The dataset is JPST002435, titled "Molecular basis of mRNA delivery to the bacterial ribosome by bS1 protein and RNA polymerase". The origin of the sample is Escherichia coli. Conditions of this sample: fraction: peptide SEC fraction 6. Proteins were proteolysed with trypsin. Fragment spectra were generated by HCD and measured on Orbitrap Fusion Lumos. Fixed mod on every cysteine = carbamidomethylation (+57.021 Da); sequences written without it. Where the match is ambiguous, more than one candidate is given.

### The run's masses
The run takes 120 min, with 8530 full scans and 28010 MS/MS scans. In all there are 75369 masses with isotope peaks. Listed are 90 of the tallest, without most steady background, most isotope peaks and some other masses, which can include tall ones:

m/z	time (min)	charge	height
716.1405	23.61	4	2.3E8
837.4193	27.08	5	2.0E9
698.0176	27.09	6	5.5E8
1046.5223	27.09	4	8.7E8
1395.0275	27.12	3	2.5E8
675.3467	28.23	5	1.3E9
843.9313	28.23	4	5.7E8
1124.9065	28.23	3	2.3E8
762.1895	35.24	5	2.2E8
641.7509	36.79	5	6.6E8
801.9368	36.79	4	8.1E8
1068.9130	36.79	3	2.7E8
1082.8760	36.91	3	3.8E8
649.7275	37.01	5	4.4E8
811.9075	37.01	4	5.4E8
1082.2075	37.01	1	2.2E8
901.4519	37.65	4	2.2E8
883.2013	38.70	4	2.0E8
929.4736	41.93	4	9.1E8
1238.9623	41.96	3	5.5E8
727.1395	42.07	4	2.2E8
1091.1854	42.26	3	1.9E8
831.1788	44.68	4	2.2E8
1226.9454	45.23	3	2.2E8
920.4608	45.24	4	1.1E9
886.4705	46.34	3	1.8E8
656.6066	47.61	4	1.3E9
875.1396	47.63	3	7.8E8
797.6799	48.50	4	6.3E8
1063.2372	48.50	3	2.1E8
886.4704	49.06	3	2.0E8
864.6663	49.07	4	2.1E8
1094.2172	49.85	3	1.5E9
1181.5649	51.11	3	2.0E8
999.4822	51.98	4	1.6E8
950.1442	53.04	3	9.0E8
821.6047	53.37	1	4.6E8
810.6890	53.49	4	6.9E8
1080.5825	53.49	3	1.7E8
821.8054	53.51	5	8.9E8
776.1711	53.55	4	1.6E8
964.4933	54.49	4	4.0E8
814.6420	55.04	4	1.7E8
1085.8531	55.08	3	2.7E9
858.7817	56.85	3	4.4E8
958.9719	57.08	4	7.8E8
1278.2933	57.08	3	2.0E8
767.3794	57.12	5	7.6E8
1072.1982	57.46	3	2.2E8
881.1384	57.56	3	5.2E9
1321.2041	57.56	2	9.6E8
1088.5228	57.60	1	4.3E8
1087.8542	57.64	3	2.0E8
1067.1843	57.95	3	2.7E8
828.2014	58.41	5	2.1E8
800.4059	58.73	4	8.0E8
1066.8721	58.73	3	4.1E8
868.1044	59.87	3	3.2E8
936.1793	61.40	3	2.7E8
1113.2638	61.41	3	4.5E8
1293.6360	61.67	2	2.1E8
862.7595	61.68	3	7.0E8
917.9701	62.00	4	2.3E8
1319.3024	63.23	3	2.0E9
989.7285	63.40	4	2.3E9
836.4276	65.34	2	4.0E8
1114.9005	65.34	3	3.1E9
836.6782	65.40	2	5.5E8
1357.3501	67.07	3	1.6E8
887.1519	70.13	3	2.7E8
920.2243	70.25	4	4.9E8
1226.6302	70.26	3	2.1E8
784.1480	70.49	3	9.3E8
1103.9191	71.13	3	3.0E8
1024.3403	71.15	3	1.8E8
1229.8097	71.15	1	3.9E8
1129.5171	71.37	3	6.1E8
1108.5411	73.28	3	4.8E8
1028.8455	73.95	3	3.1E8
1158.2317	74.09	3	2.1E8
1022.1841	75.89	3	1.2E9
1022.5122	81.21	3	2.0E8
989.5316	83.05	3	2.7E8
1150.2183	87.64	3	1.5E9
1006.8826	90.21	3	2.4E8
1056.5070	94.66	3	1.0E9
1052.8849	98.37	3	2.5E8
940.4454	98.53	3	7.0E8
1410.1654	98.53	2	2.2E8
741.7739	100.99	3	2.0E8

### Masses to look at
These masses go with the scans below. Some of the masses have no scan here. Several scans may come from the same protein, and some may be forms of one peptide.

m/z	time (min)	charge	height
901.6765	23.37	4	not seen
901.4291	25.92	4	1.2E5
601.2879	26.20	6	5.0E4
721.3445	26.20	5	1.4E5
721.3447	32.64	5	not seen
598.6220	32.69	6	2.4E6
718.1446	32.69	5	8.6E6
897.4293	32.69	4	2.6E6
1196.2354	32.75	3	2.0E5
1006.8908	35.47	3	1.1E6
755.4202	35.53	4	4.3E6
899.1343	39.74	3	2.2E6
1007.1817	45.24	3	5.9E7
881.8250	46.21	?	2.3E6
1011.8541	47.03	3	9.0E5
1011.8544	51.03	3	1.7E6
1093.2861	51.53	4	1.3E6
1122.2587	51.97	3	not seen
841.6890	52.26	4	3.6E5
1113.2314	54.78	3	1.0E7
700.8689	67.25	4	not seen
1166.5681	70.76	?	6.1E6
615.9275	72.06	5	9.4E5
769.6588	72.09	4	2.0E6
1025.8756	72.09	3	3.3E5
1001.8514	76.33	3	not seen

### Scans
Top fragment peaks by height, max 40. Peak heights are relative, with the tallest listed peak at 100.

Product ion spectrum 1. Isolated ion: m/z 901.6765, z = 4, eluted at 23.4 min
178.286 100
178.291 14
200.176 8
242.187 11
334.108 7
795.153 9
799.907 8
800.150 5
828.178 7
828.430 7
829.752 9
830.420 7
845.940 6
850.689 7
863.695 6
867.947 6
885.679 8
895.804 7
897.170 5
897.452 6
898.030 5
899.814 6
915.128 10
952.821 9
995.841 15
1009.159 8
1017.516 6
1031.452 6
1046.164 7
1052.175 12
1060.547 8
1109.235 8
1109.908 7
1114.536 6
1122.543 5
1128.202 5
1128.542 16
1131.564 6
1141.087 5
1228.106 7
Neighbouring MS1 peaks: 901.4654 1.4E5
Candidate sequences: unidentified

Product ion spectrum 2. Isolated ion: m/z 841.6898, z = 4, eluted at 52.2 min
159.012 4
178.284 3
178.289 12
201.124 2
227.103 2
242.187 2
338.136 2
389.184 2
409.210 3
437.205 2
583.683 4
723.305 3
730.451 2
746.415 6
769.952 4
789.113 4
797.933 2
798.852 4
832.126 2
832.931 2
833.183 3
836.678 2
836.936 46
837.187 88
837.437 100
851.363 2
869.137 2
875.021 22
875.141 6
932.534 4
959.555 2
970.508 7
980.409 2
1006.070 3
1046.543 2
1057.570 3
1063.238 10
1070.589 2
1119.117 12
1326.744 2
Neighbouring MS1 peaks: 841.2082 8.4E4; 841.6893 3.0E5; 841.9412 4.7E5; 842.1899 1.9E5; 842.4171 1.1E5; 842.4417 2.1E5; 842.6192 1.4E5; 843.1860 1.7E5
Candidate sequences:
- QHGHEEFIYLSGGILEVQPGNVTVLADTAIR (toss-up, 60%)
- other (toss-up, 40%)
Fragment annotation: internal LS at 201.124, p-H2O^4 at 837.187, p-NH3^4 at 837.437, y9 at 959.555, y13 at 1326.744

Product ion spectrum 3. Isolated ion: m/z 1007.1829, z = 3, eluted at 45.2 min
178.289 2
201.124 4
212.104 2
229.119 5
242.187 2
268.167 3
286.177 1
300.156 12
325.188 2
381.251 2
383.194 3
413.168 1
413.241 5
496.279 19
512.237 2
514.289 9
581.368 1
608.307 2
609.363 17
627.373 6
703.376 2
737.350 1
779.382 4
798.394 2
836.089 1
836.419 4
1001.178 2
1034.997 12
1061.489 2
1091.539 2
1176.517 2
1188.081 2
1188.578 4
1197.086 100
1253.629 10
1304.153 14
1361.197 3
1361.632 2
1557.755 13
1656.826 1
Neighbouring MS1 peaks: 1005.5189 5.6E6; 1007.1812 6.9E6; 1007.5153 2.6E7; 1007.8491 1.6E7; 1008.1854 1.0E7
Candidate sequences:
- DIALTIPNLPADEVPVGKDENDNVEVSR (very likely, 90%)
Fragment annotation: a2 at 201.124, internal PN at 212.104, b2 at 229.119, internal ALT-H2O at 268.167, internal ALT at 286.177, b3 at 300.156, internal IPN at 325.188, internal PADE at 413.168, b4 at 413.241, b5-H2O at 496.279, internal PADEV at 512.237, b5 at 514.289, internal PNLPAD at 608.307, b6-H2O at 609.363, b6 at 627.373, y6 at 703.376, y14^2 at 779.382, p-H2O^3 at 1001.178, y19^2 at 1034.997, y9 at 1061.489, y20^2 at 1091.539, y10 at 1176.517, y22-H2O^2 at 1188.081, y22-NH3^2 at 1188.578, y22^2 at 1197.086, y23^2 at 1253.629, y24^2 at 1304.153, y12 at 1361.632, y14 at 1557.755, y15 at 1656.826

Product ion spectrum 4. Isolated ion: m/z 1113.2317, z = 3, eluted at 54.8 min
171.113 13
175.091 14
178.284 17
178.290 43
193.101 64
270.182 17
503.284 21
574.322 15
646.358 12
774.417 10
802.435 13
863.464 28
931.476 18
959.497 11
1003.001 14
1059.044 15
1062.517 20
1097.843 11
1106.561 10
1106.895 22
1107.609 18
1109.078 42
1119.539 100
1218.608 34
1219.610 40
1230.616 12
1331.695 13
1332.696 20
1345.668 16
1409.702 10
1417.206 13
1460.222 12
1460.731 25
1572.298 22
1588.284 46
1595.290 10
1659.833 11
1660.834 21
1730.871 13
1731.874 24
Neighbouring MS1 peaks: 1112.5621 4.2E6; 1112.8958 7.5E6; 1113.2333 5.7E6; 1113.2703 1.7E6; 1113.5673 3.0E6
Candidate sequences: not identified

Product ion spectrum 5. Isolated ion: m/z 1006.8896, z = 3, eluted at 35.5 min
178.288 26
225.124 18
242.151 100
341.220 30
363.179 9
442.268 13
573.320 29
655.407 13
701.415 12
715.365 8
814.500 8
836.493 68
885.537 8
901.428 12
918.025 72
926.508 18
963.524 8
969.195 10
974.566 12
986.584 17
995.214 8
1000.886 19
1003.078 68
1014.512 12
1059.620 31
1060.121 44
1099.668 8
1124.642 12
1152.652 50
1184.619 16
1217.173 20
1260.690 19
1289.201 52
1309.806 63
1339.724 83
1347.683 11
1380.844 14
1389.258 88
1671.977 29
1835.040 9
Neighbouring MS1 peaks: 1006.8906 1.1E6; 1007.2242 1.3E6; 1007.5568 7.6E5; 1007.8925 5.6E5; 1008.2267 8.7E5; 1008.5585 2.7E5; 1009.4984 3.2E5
Candidate sequences:
- IQVTGSEGELGIYPGHAPLLTAIKPGMIR (near certain, 99%)
Fragment annotation: b2-NH3 at 225.124, b2 at 242.151, b3 at 341.220, internal PGHA at 363.179, b4 at 442.268, y5 at 573.320, y12^2 at 655.407, y6 at 701.415, b7 at 715.365, y7 at 814.500, y16^2 at 836.493, y8 at 885.537, b9 at 901.428, y17^2 at 918.025, y27^3 at 926.508, y28^3 at 969.195, y18^2 at 974.566, y9 at 986.584, p-H2O^3 at 1000.886, y19^2 at 1003.078, b10 at 1014.512, y20^2 at 1059.620, y20^2+i at 1060.121, y10 at 1099.668, y22^2 at 1152.652, b12 at 1184.619, y23^2 at 1217.173, y24^2 at 1260.690, y25^2 at 1289.201, y12 at 1309.806, y26^2 at 1339.724, b13 at 1347.683, y13 at 1380.844, y27^2 at 1389.258, y16 at 1671.977, y17 at 1835.040

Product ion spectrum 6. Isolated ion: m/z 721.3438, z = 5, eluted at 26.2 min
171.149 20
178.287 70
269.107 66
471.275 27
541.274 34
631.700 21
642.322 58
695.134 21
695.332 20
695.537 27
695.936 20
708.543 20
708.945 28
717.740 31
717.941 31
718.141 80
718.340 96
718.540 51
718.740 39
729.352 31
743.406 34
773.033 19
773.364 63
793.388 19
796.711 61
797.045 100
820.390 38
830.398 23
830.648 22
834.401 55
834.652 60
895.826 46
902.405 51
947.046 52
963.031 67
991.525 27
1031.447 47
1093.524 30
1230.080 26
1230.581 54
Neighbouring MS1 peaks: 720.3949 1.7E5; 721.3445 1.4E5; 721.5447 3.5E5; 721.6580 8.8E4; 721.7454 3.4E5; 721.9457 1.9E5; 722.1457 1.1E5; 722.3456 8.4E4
Candidate sequences:
- MHQFDKVEM(ox)VQIVRPEDSMAALEEMTGHAEK (likely, 75%)
- MHQFDKVEMVQIVRPEDSM(ox)AALEEMTGHAEK (long shot, 10%)
- other (long shot, 15%)
Positional isomers that this scan does not fully resolve.
Fragment annotation under the best match: b2 at 269.107, y5 at 541.274, y6 at 642.322, y30^5 at 695.134, y30^5+i at 695.332, y30^5+2i at 695.537, p-CH4SO^5 at 708.543, p-H2O^5 at 717.740, p-NH3^5 at 717.941, p-NH3^5+i at 718.141, p-NH3^5+2i at 718.340, p-NH3^5+3i at 718.540, b18^3 at 729.352, b19^3 at 773.033, y7 at 773.364, b20^3 at 796.711, b20^3+i at 797.045, b21^3 at 820.390, y8 at 902.405, y9 at 1031.447, b18^2 at 1093.524, b21^2 at 1230.080, b21^2+i at 1230.581

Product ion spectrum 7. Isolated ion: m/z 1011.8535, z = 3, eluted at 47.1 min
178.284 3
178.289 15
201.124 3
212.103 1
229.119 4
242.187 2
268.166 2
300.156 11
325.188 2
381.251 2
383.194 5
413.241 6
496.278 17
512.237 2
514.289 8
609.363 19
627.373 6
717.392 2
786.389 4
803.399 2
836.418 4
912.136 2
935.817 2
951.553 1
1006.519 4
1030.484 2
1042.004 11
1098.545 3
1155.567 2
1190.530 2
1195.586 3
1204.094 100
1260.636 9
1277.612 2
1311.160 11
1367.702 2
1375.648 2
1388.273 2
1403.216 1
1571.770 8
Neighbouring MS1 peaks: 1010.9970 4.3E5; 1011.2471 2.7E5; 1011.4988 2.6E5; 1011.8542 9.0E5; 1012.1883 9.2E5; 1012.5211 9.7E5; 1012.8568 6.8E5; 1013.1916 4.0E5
Candidate sequences:
- DIALTIPNLPADEVPVGKDENDNVE(me)VSR (long shot, 35%)
- other (likely, 65%)
Fragment annotation: a2 at 201.124, internal PN at 212.103, b2 at 229.119, b3 at 300.156, internal IPN at 325.188, b4 at 413.241, b5-H2O at 496.278, internal PADEV at 512.237, b5 at 514.289, b6-H2O at 609.363, b6 at 627.373, y6 at 717.392, y14^2 at 786.389, y25^3 at 912.136, y26^3 at 935.817, b9 at 951.553, y19^2 at 1042.004, y20^2 at 1098.545, y21^2 at 1155.567, y10 at 1190.530, y22-NH3^2 at 1195.586, y22^2 at 1204.094, y23^2 at 1260.636, y24^2 at 1311.160, y25^2 at 1367.702, y12 at 1375.648, y26^2 at 1403.216, y14 at 1571.770

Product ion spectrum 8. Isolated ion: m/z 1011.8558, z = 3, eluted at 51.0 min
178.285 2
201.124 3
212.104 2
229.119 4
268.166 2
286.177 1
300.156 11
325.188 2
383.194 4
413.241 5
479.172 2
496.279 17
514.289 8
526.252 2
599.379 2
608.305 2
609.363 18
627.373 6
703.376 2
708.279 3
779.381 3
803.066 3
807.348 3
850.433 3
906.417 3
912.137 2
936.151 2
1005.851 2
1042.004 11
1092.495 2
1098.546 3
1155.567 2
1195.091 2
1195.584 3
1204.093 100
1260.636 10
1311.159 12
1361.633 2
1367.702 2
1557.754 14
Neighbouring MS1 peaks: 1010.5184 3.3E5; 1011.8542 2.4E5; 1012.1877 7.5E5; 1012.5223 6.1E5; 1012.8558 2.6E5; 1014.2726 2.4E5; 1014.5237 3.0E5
Candidate sequences:
- DIALTIPNLPADE(me)VPVGKDENDNVEVSR (long shot, 25%)
- DIALTIPNLPAD(me)EVPVGKDENDNVEVSR (long shot, 10%)
- other (likely, 65%)
Positional isomers that this scan does not fully resolve.
Fragment annotation under the best match: a2 at 201.124, internal PN at 212.104, b2 at 229.119, internal ALT-H2O at 268.166, internal ALT at 286.177, b3 at 300.156, internal IPN at 325.188, b4 at 413.241, b5-H2O at 496.279, b5 at 514.289, internal PADE(me)V at 526.252, a6 at 599.379, internal PNLPAD at 608.305, b6-H2O at 609.363, b6 at 627.373, y6 at 703.376, y14^2 at 779.381, y25^3 at 912.137, p-H2O^3 at 1005.851, y19^2 at 1042.004, y20^2 at 1098.546, y21^2 at 1155.567, y22-H2O^2 at 1195.091, y22-NH3^2 at 1195.584, y22^2 at 1204.093, y23^2 at 1260.636, y24^2 at 1311.159, y12 at 1361.633, y25^2 at 1367.702, y14 at 1557.754

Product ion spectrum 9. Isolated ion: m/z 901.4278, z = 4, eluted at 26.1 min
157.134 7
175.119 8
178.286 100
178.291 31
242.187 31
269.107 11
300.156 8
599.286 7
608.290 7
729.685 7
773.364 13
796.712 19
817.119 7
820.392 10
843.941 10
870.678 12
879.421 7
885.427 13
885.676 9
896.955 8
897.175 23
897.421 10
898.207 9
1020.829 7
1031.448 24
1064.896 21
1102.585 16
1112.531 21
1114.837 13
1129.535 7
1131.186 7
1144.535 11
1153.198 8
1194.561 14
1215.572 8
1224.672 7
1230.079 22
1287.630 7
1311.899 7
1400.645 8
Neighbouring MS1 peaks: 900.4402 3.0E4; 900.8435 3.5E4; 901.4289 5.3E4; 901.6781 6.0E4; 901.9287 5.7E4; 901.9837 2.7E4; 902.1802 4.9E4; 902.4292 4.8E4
Candidate sequences:
- MHQFDKVEM(ox)VQIVRPEDSMAALEEMTGHAEK (toss-up, 45%)
- MHQFDKVEMVQIVRPEDSM(ox)AALEEMTGHAEK (long shot, 15%)
- other (toss-up, 40%)
Positional isomers that this scan does not fully resolve.
Fragment annotation under the best match: b2 at 269.107, y11-H2O^2 at 599.286, y11^2 at 608.290, y7 at 773.364, b20^3 at 796.712, b21^3 at 820.392, p-CH4SO^4 at 885.427, p-CH4SO^4+i at 885.676, p-NH3^4 at 897.175, p-NH3^4+i at 897.421, y9 at 1031.448, y10 at 1144.535, b20^2 at 1194.561, y11 at 1215.572, b21^2 at 1230.079

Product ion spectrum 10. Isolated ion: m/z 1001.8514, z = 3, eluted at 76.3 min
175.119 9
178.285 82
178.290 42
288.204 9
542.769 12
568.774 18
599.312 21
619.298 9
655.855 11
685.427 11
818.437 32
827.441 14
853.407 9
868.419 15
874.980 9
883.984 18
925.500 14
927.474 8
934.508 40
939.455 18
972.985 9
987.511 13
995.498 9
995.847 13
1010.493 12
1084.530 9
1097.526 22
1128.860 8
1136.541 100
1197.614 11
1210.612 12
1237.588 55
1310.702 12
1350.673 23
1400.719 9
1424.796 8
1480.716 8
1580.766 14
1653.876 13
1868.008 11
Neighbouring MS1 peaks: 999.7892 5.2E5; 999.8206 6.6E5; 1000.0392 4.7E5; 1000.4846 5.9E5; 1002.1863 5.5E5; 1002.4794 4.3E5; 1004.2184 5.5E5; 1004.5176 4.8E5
Candidate sequences:
- EIREELGEQLLLTEITPWTFSDDIR (very likely, 90%)
Fragment annotation: y1 at 175.119, y2 at 288.204, b9^2 at 542.769, y9^2 at 568.774, b10^2 at 599.312, y10^2 at 619.298, b11^2 at 655.855, b14-H2O^2 at 818.437, y7 at 853.407, b15-H2O^2 at 874.980, b15^2 at 883.984, b16-H2O^2 at 925.500, b16^2 at 934.508, p-H2O^3 at 995.847, b9 at 1084.530, y9 at 1136.541, b10 at 1197.614, y10 at 1237.588, b11 at 1310.702, y11 at 1350.673, y13 at 1580.766, b14 at 1653.876, b16 at 1868.008

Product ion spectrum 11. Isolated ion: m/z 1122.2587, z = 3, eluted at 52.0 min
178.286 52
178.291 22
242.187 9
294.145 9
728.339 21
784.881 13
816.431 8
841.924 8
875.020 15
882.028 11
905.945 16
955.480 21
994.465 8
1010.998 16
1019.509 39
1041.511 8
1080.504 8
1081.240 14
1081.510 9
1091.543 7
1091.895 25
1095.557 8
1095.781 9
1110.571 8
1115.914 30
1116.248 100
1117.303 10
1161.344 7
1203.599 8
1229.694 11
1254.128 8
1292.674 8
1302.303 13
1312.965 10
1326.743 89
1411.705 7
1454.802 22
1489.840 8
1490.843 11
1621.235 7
Candidate sequences:
- QHGHEEFIYLSGGILEVQPGNVTVLADTAIR selected as M+1 (toss-up, 60%)
- other (toss-up, 40%)
Fragment annotation: b13^2 at 728.339, b14^2 at 784.881, b16^2 at 905.945, b17^2 at 955.480, b18-NH3^2 at 1010.998, b18^2 at 1019.509, p-H2O^3 at 1115.914, p-NH3^3 at 1116.248, y12 at 1229.694, y13 at 1326.743, y14 at 1454.802

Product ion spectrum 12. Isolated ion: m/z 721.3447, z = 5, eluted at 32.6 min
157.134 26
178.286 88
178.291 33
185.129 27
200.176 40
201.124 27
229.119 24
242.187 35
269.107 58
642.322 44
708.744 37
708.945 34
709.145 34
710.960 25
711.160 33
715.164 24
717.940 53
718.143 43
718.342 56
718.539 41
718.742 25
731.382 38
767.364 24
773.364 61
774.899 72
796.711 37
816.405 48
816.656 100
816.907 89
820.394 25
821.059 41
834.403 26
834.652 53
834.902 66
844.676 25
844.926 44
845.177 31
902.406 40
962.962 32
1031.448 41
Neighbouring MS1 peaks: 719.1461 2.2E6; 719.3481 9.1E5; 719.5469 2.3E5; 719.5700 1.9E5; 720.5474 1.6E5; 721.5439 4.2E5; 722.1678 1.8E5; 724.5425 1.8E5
Candidate sequences:
- MHQFDKVEM(ox)VQIVRPEDSMAALEEMTGHAEK (long shot, 30%)
- MHQFDKVEMVQIVRPEDSM(ox)AALEEMTGHAEK (long shot, 30%)
- other (toss-up, 40%)
Positional isomers that this scan does not fully resolve.
Fragment annotation under the best match: b2 at 269.107, y6 at 642.322, p-NH3^5 at 717.940, p-NH3^5+i at 718.143, p-NH3^5+2i at 718.342, p-NH3^5+3i at 718.539, y7 at 773.364, b20^3 at 796.711, b21^3 at 820.394, y8 at 902.406, y9 at 1031.448

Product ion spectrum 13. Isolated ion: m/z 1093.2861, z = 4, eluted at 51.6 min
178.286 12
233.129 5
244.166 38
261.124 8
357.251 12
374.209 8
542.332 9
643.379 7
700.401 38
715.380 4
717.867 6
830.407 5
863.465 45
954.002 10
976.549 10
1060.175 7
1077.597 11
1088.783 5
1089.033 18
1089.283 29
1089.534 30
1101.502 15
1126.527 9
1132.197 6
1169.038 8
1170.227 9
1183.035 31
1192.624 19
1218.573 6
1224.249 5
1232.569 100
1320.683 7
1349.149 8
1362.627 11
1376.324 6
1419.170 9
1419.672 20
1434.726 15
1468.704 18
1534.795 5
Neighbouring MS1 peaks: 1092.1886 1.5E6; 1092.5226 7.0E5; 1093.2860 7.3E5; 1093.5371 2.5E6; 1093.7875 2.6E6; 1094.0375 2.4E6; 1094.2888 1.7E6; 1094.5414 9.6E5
Candidate sequences:
- ALSQFMLDLHTEQHGYSENYVPYLVNQDTLYGTGQLPK (very likely, 90%)
Fragment annotation: internal PY-CO at 233.129, y2 at 244.166, internal PY at 261.124, y3 at 357.251, internal PYL at 374.209, y5 at 542.332, y6 at 643.379, y7 at 700.401, internal PYLVNQ at 715.380, y13^2 at 717.867, y8 at 863.465, y17^2 at 954.002, y9 at 976.549, b27^3 at 1060.175, y10 at 1077.597, p-H2O^4 at 1088.783, p-NH3^4 at 1089.033, p-NH3^4+i at 1089.283, p-NH3^4+2i at 1089.534, b19^2 at 1101.502, b29^3 at 1132.197, b20^2 at 1183.035, y11 at 1192.624, b31^3 at 1224.249, b21^2 at 1232.569, y12 at 1320.683, b23^2 at 1362.627, b36^3 at 1376.324, b24^2 at 1419.170, b24^2+i at 1419.672, y13 at 1434.726, b25^2 at 1468.704

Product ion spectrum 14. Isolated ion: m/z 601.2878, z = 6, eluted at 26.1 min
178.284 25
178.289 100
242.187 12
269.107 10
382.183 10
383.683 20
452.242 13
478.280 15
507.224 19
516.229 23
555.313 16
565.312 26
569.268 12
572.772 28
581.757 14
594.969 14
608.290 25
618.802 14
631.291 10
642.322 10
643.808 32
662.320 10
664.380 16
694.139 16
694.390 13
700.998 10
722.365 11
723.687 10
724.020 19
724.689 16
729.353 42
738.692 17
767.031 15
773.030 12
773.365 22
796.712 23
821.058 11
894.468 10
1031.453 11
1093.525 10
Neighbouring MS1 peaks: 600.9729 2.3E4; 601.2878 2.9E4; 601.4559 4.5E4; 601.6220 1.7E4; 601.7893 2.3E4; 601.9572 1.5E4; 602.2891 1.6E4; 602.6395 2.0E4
Candidate sequences:
- MHQFDKVEM(ox)VQIVRPEDSMAALEEMTGHAEK (very likely, 85%)
- M(ox)HQFDKVEMVQIVRPEDSMAALEEMTGHAEK (long shot, 5%)
Positional isomers that this scan does not fully resolve.
Fragment annotation under the best match: b2 at 269.107, y10^3 at 382.183, y9-H2O^2 at 507.224, y9^2 at 516.229, y10^2 at 572.772, b9^2 at 581.757, y11^2 at 608.290, b10^2 at 631.291, y6 at 642.322, y12^2 at 643.808, y19^3 at 700.998, b18^3 at 729.353, y20^3 at 738.692, b19^3 at 773.030, y7 at 773.365, b20^3 at 796.712, y9 at 1031.453, b18^2 at 1093.525

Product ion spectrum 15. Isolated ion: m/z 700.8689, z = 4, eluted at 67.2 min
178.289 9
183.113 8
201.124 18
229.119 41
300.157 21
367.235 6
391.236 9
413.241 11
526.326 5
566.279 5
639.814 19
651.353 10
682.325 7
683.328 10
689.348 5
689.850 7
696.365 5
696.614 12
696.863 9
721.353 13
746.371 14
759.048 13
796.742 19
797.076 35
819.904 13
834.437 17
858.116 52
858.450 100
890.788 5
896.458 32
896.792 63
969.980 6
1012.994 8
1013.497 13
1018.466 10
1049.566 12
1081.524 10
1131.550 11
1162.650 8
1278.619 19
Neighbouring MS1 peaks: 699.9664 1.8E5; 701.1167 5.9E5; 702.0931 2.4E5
Candidate sequences:
- LDALLIHSGELFNVFLDDHPYPFK (near certain, 99%)
Fragment annotation: a2 at 201.124, b2 at 229.119, b3 at 300.157, y3 at 391.236, b4 at 413.241, b5 at 526.326, y9^2 at 566.279, y10^2 at 639.814, y5 at 651.353, y11^2 at 689.348, y11^2+i at 689.850, p-H2O^4 at 696.365, p-NH3^4 at 696.614, p-NH3^4+i at 696.863, y18^3 at 721.353, y12^2 at 746.371, y19^3 at 759.048, y20^3 at 796.742, y20^3+i at 797.076, y13^2 at 819.904, y21^3 at 834.437, y22^3 at 858.116, y22^3+i at 858.450, y23^3 at 896.458, y23^3+i at 896.792, y17^2 at 1012.994, y17^2+i at 1013.497, y8 at 1018.466, b10 at 1049.566, y18^2 at 1081.524, y9 at 1131.550, b11 at 1162.650, y10 at 1278.619

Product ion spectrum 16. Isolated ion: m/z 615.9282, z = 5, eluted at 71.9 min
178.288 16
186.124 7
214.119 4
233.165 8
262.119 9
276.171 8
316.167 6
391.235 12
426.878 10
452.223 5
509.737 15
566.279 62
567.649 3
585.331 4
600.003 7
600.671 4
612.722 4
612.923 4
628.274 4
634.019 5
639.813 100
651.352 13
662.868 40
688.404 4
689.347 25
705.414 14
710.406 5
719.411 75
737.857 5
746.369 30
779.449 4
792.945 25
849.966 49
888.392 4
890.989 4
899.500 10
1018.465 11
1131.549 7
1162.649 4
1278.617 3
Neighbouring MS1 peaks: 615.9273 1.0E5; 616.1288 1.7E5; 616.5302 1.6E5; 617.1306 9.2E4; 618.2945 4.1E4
Compared with scan 15, this peptide measures about 275.16 Da heavier. Shared peaks include scan 15's y5, y8, y9, y9^2, y10, y10^2, y11^2 and y12^2. Moved by the same mass: scan 15's b4 to 688.404 (b6 here).
Candidate sequences:
- FKLDALLIHSGELFNVFLDDHPYPFK (very likely, 90%)
Fragment annotation: b3-H2O^2 at 186.124, internal NV at 214.119, internal FN at 262.119, b2 at 276.171, y3 at 391.235, y10^3 at 426.878, y7^2 at 452.223, y8^2 at 509.737, y9^2 at 566.279, b16^3 at 600.003, y10^2 at 639.813, y5 at 651.352, b12^2 at 662.868, b6 at 688.404, y11^2 at 689.347, b13-H2O^2 at 710.406, b13^2 at 719.411, y12-NH3^2 at 737.857, y12^2 at 746.369, b14^2 at 792.945, b15^2 at 849.966, b16-NH3^2 at 890.989, b16^2 at 899.500, y8 at 1018.465, y9 at 1131.549, y10 at 1278.617

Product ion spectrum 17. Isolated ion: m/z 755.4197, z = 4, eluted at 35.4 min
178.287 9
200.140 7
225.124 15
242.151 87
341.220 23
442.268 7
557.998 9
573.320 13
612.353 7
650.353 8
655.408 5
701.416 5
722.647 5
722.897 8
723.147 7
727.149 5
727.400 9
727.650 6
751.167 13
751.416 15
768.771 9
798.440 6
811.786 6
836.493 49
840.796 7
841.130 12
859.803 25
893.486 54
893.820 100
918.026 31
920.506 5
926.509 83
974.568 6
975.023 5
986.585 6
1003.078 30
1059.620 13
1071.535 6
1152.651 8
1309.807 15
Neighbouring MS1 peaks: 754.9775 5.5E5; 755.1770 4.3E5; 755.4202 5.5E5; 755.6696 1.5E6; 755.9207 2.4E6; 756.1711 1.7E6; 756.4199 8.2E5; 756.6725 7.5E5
The same neutral mass as scan 5, in a different charge state and at about the same time. Shared peaks include that scan's y12^2, y16^2, y17^2, y18^2, y19^2, y20^2, y22^2 and y27^3.
Candidate sequences:
- IQVTGSEGELGIYPGHAPLLTAIKPGMIR (near certain, 99%)
Fragment annotation: b2-NH3 at 225.124, b2 at 242.151, b3 at 341.220, b4 at 442.268, y16^3 at 557.998, y5 at 573.320, y17^3 at 612.353, y12^2 at 655.408, y6 at 701.416, y28^4 at 727.149, y28^4+i at 727.400, y28^4+2i at 727.650, p-NH3^4 at 751.167, p-NH3^4+i at 751.416, y22^3 at 768.771, y23^3 at 811.786, y16^2 at 836.493, y24^3 at 840.796, y24^3+i at 841.130, y25^3 at 859.803, y26^3 at 893.486, y26^3+i at 893.820, y17^2 at 918.026, y27^3 at 926.509, y18^2 at 974.568, y9 at 986.585, y19^2 at 1003.078, y20^2 at 1059.620, b11 at 1071.535, y22^2 at 1152.651, y12 at 1309.807

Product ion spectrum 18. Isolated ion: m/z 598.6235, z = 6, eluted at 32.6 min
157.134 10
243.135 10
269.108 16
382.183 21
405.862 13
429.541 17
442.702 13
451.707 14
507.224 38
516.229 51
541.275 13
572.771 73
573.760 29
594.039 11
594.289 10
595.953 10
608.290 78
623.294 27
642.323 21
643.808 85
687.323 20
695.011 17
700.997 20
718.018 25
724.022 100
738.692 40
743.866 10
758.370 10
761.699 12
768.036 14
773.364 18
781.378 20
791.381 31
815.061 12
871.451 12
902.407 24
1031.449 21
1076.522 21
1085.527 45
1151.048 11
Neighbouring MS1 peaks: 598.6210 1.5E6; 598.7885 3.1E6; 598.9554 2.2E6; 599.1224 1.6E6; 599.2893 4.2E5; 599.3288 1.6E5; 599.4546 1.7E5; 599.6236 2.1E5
Against scan 14, this peptide measures about 15.99 Da lighter. The peaks in common include that scan's y9, y9^2, y10^2, y10^3, y11^2, y12^2, y19^3 and y20^3. Moved by the same mass, divided by the ion's charge: that scan's b9^2 to 573.760, b10^2 to 623.294, b18^2 to 1085.527, b18^3 to 724.022, b20^3 to 791.381.
Candidate sequences:
- MHQFDKVEMVQIVRPEDSMAALEEMTGHAEK (near certain, 99%)
Fragment annotation: internal LE at 243.135, b2 at 269.108, y10^3 at 382.183, y11^3 at 405.862, y12^3 at 429.541, y8-H2O^2 at 442.702, y8^2 at 451.707, y9-H2O^2 at 507.224, y9^2 at 516.229, y5 at 541.275, y10^2 at 572.771, b9^2 at 573.760, y11^2 at 608.290, b10^2 at 623.294, y6 at 642.323, y12^2 at 643.808, b11^2 at 687.323, b17^3 at 695.011, y19^3 at 700.997, b18^3 at 724.022, y20^3 at 738.692, b12^2 at 743.866, y7 at 773.364, y21^3 at 781.378, b20^3 at 791.381, b21^3 at 815.061, b14^2 at 871.451, y8 at 902.407, y9 at 1031.449, b18-H2O^2 at 1076.522, b18^2 at 1085.527, b19^2 at 1151.048

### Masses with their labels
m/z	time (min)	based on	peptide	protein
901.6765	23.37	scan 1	unknown	-
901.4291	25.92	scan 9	MHQFDKVEM(ox)VQIVRPEDSMAALEEMTGHAEK (only a guess)	serS, if the peptide is right
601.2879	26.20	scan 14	MHQFDKVEM(ox)VQIVRPEDSMAALEEMTGHAEK (site uncertain)	serS
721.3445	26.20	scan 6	MHQFDKVEM(ox)VQIVRPEDSMAALEEMTGHAEK (site uncertain)	serS
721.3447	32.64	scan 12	MHQFDKVEM(ox)VQIVRPEDSMAALEEMTGHAEK (only a guess)	serS, if the peptide is right
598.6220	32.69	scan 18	MHQFDKVEMVQIVRPEDSMAALEEMTGHAEK	serS
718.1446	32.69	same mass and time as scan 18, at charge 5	MHQFDKVEMVQIVRPEDSMAALEEMTGHAEK	serS
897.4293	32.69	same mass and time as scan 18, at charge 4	MHQFDKVEMVQIVRPEDSMAALEEMTGHAEK	serS
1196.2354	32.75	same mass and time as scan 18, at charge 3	MHQFDKVEMVQIVRPEDSMAALEEMTGHAEK	serS
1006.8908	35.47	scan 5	IQVTGSEGELGIYPGHAPLLTAIKPGMIR	atpC
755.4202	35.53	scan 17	IQVTGSEGELGIYPGHAPLLTAIKPGMIR	atpC
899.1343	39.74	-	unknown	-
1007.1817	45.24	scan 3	DIALTIPNLPADEVPVGKDENDNVEVSR	serS
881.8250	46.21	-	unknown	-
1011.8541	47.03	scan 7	DIALTIPNLPADEVPVGKDENDNVE(me)VSR (only a guess)	serS, if the peptide is right
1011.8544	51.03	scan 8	DIALTIPNLPADE(me)VPVGKDENDNVEVSR (only a guess)	serS, if the peptide is right
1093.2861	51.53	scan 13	ALSQFMLDLHTEQHGYSENYVPYLVNQDTLYGTGQLPK	serS
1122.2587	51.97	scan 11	QHGHEEFIYLSGGILEVQPGNVTVLADTAIR selected as M+1 (uncertain)	atpC, if the peptide is right
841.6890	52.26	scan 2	QHGHEEFIYLSGGILEVQPGNVTVLADTAIR (uncertain)	atpC, if the peptide is right
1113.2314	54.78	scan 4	unknown	-
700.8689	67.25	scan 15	LDALLIHSGELFNVFLDDHPYPFK	pepQ
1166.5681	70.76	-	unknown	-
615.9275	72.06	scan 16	FKLDALLIHSGELFNVFLDDHPYPFK	pepQ
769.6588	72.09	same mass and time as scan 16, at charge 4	FKLDALLIHSGELFNVFLDDHPYPFK	pepQ
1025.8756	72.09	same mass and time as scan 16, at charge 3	FKLDALLIHSGELFNVFLDDHPYPFK	pepQ
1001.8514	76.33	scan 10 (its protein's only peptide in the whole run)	EIREELGEQLLLTEITPWTFSDDIR	nudI (rests on one peptide)

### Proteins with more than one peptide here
- Scans 3, 6, 13, 14 and 18: 3 peptides of Serine--tRNA ligase (serS, P0A8L3). These scans cover residues 98-125, 175-212 and 284-314 of its 430 residues. Scans 7, 8, 9 and 12 may belong here too.
- Scans 15 and 16: 2 peptides of Xaa-Pro dipeptidase (pepQ, Q8X8I1). These scans cover residues 26-51 of its 443 residues.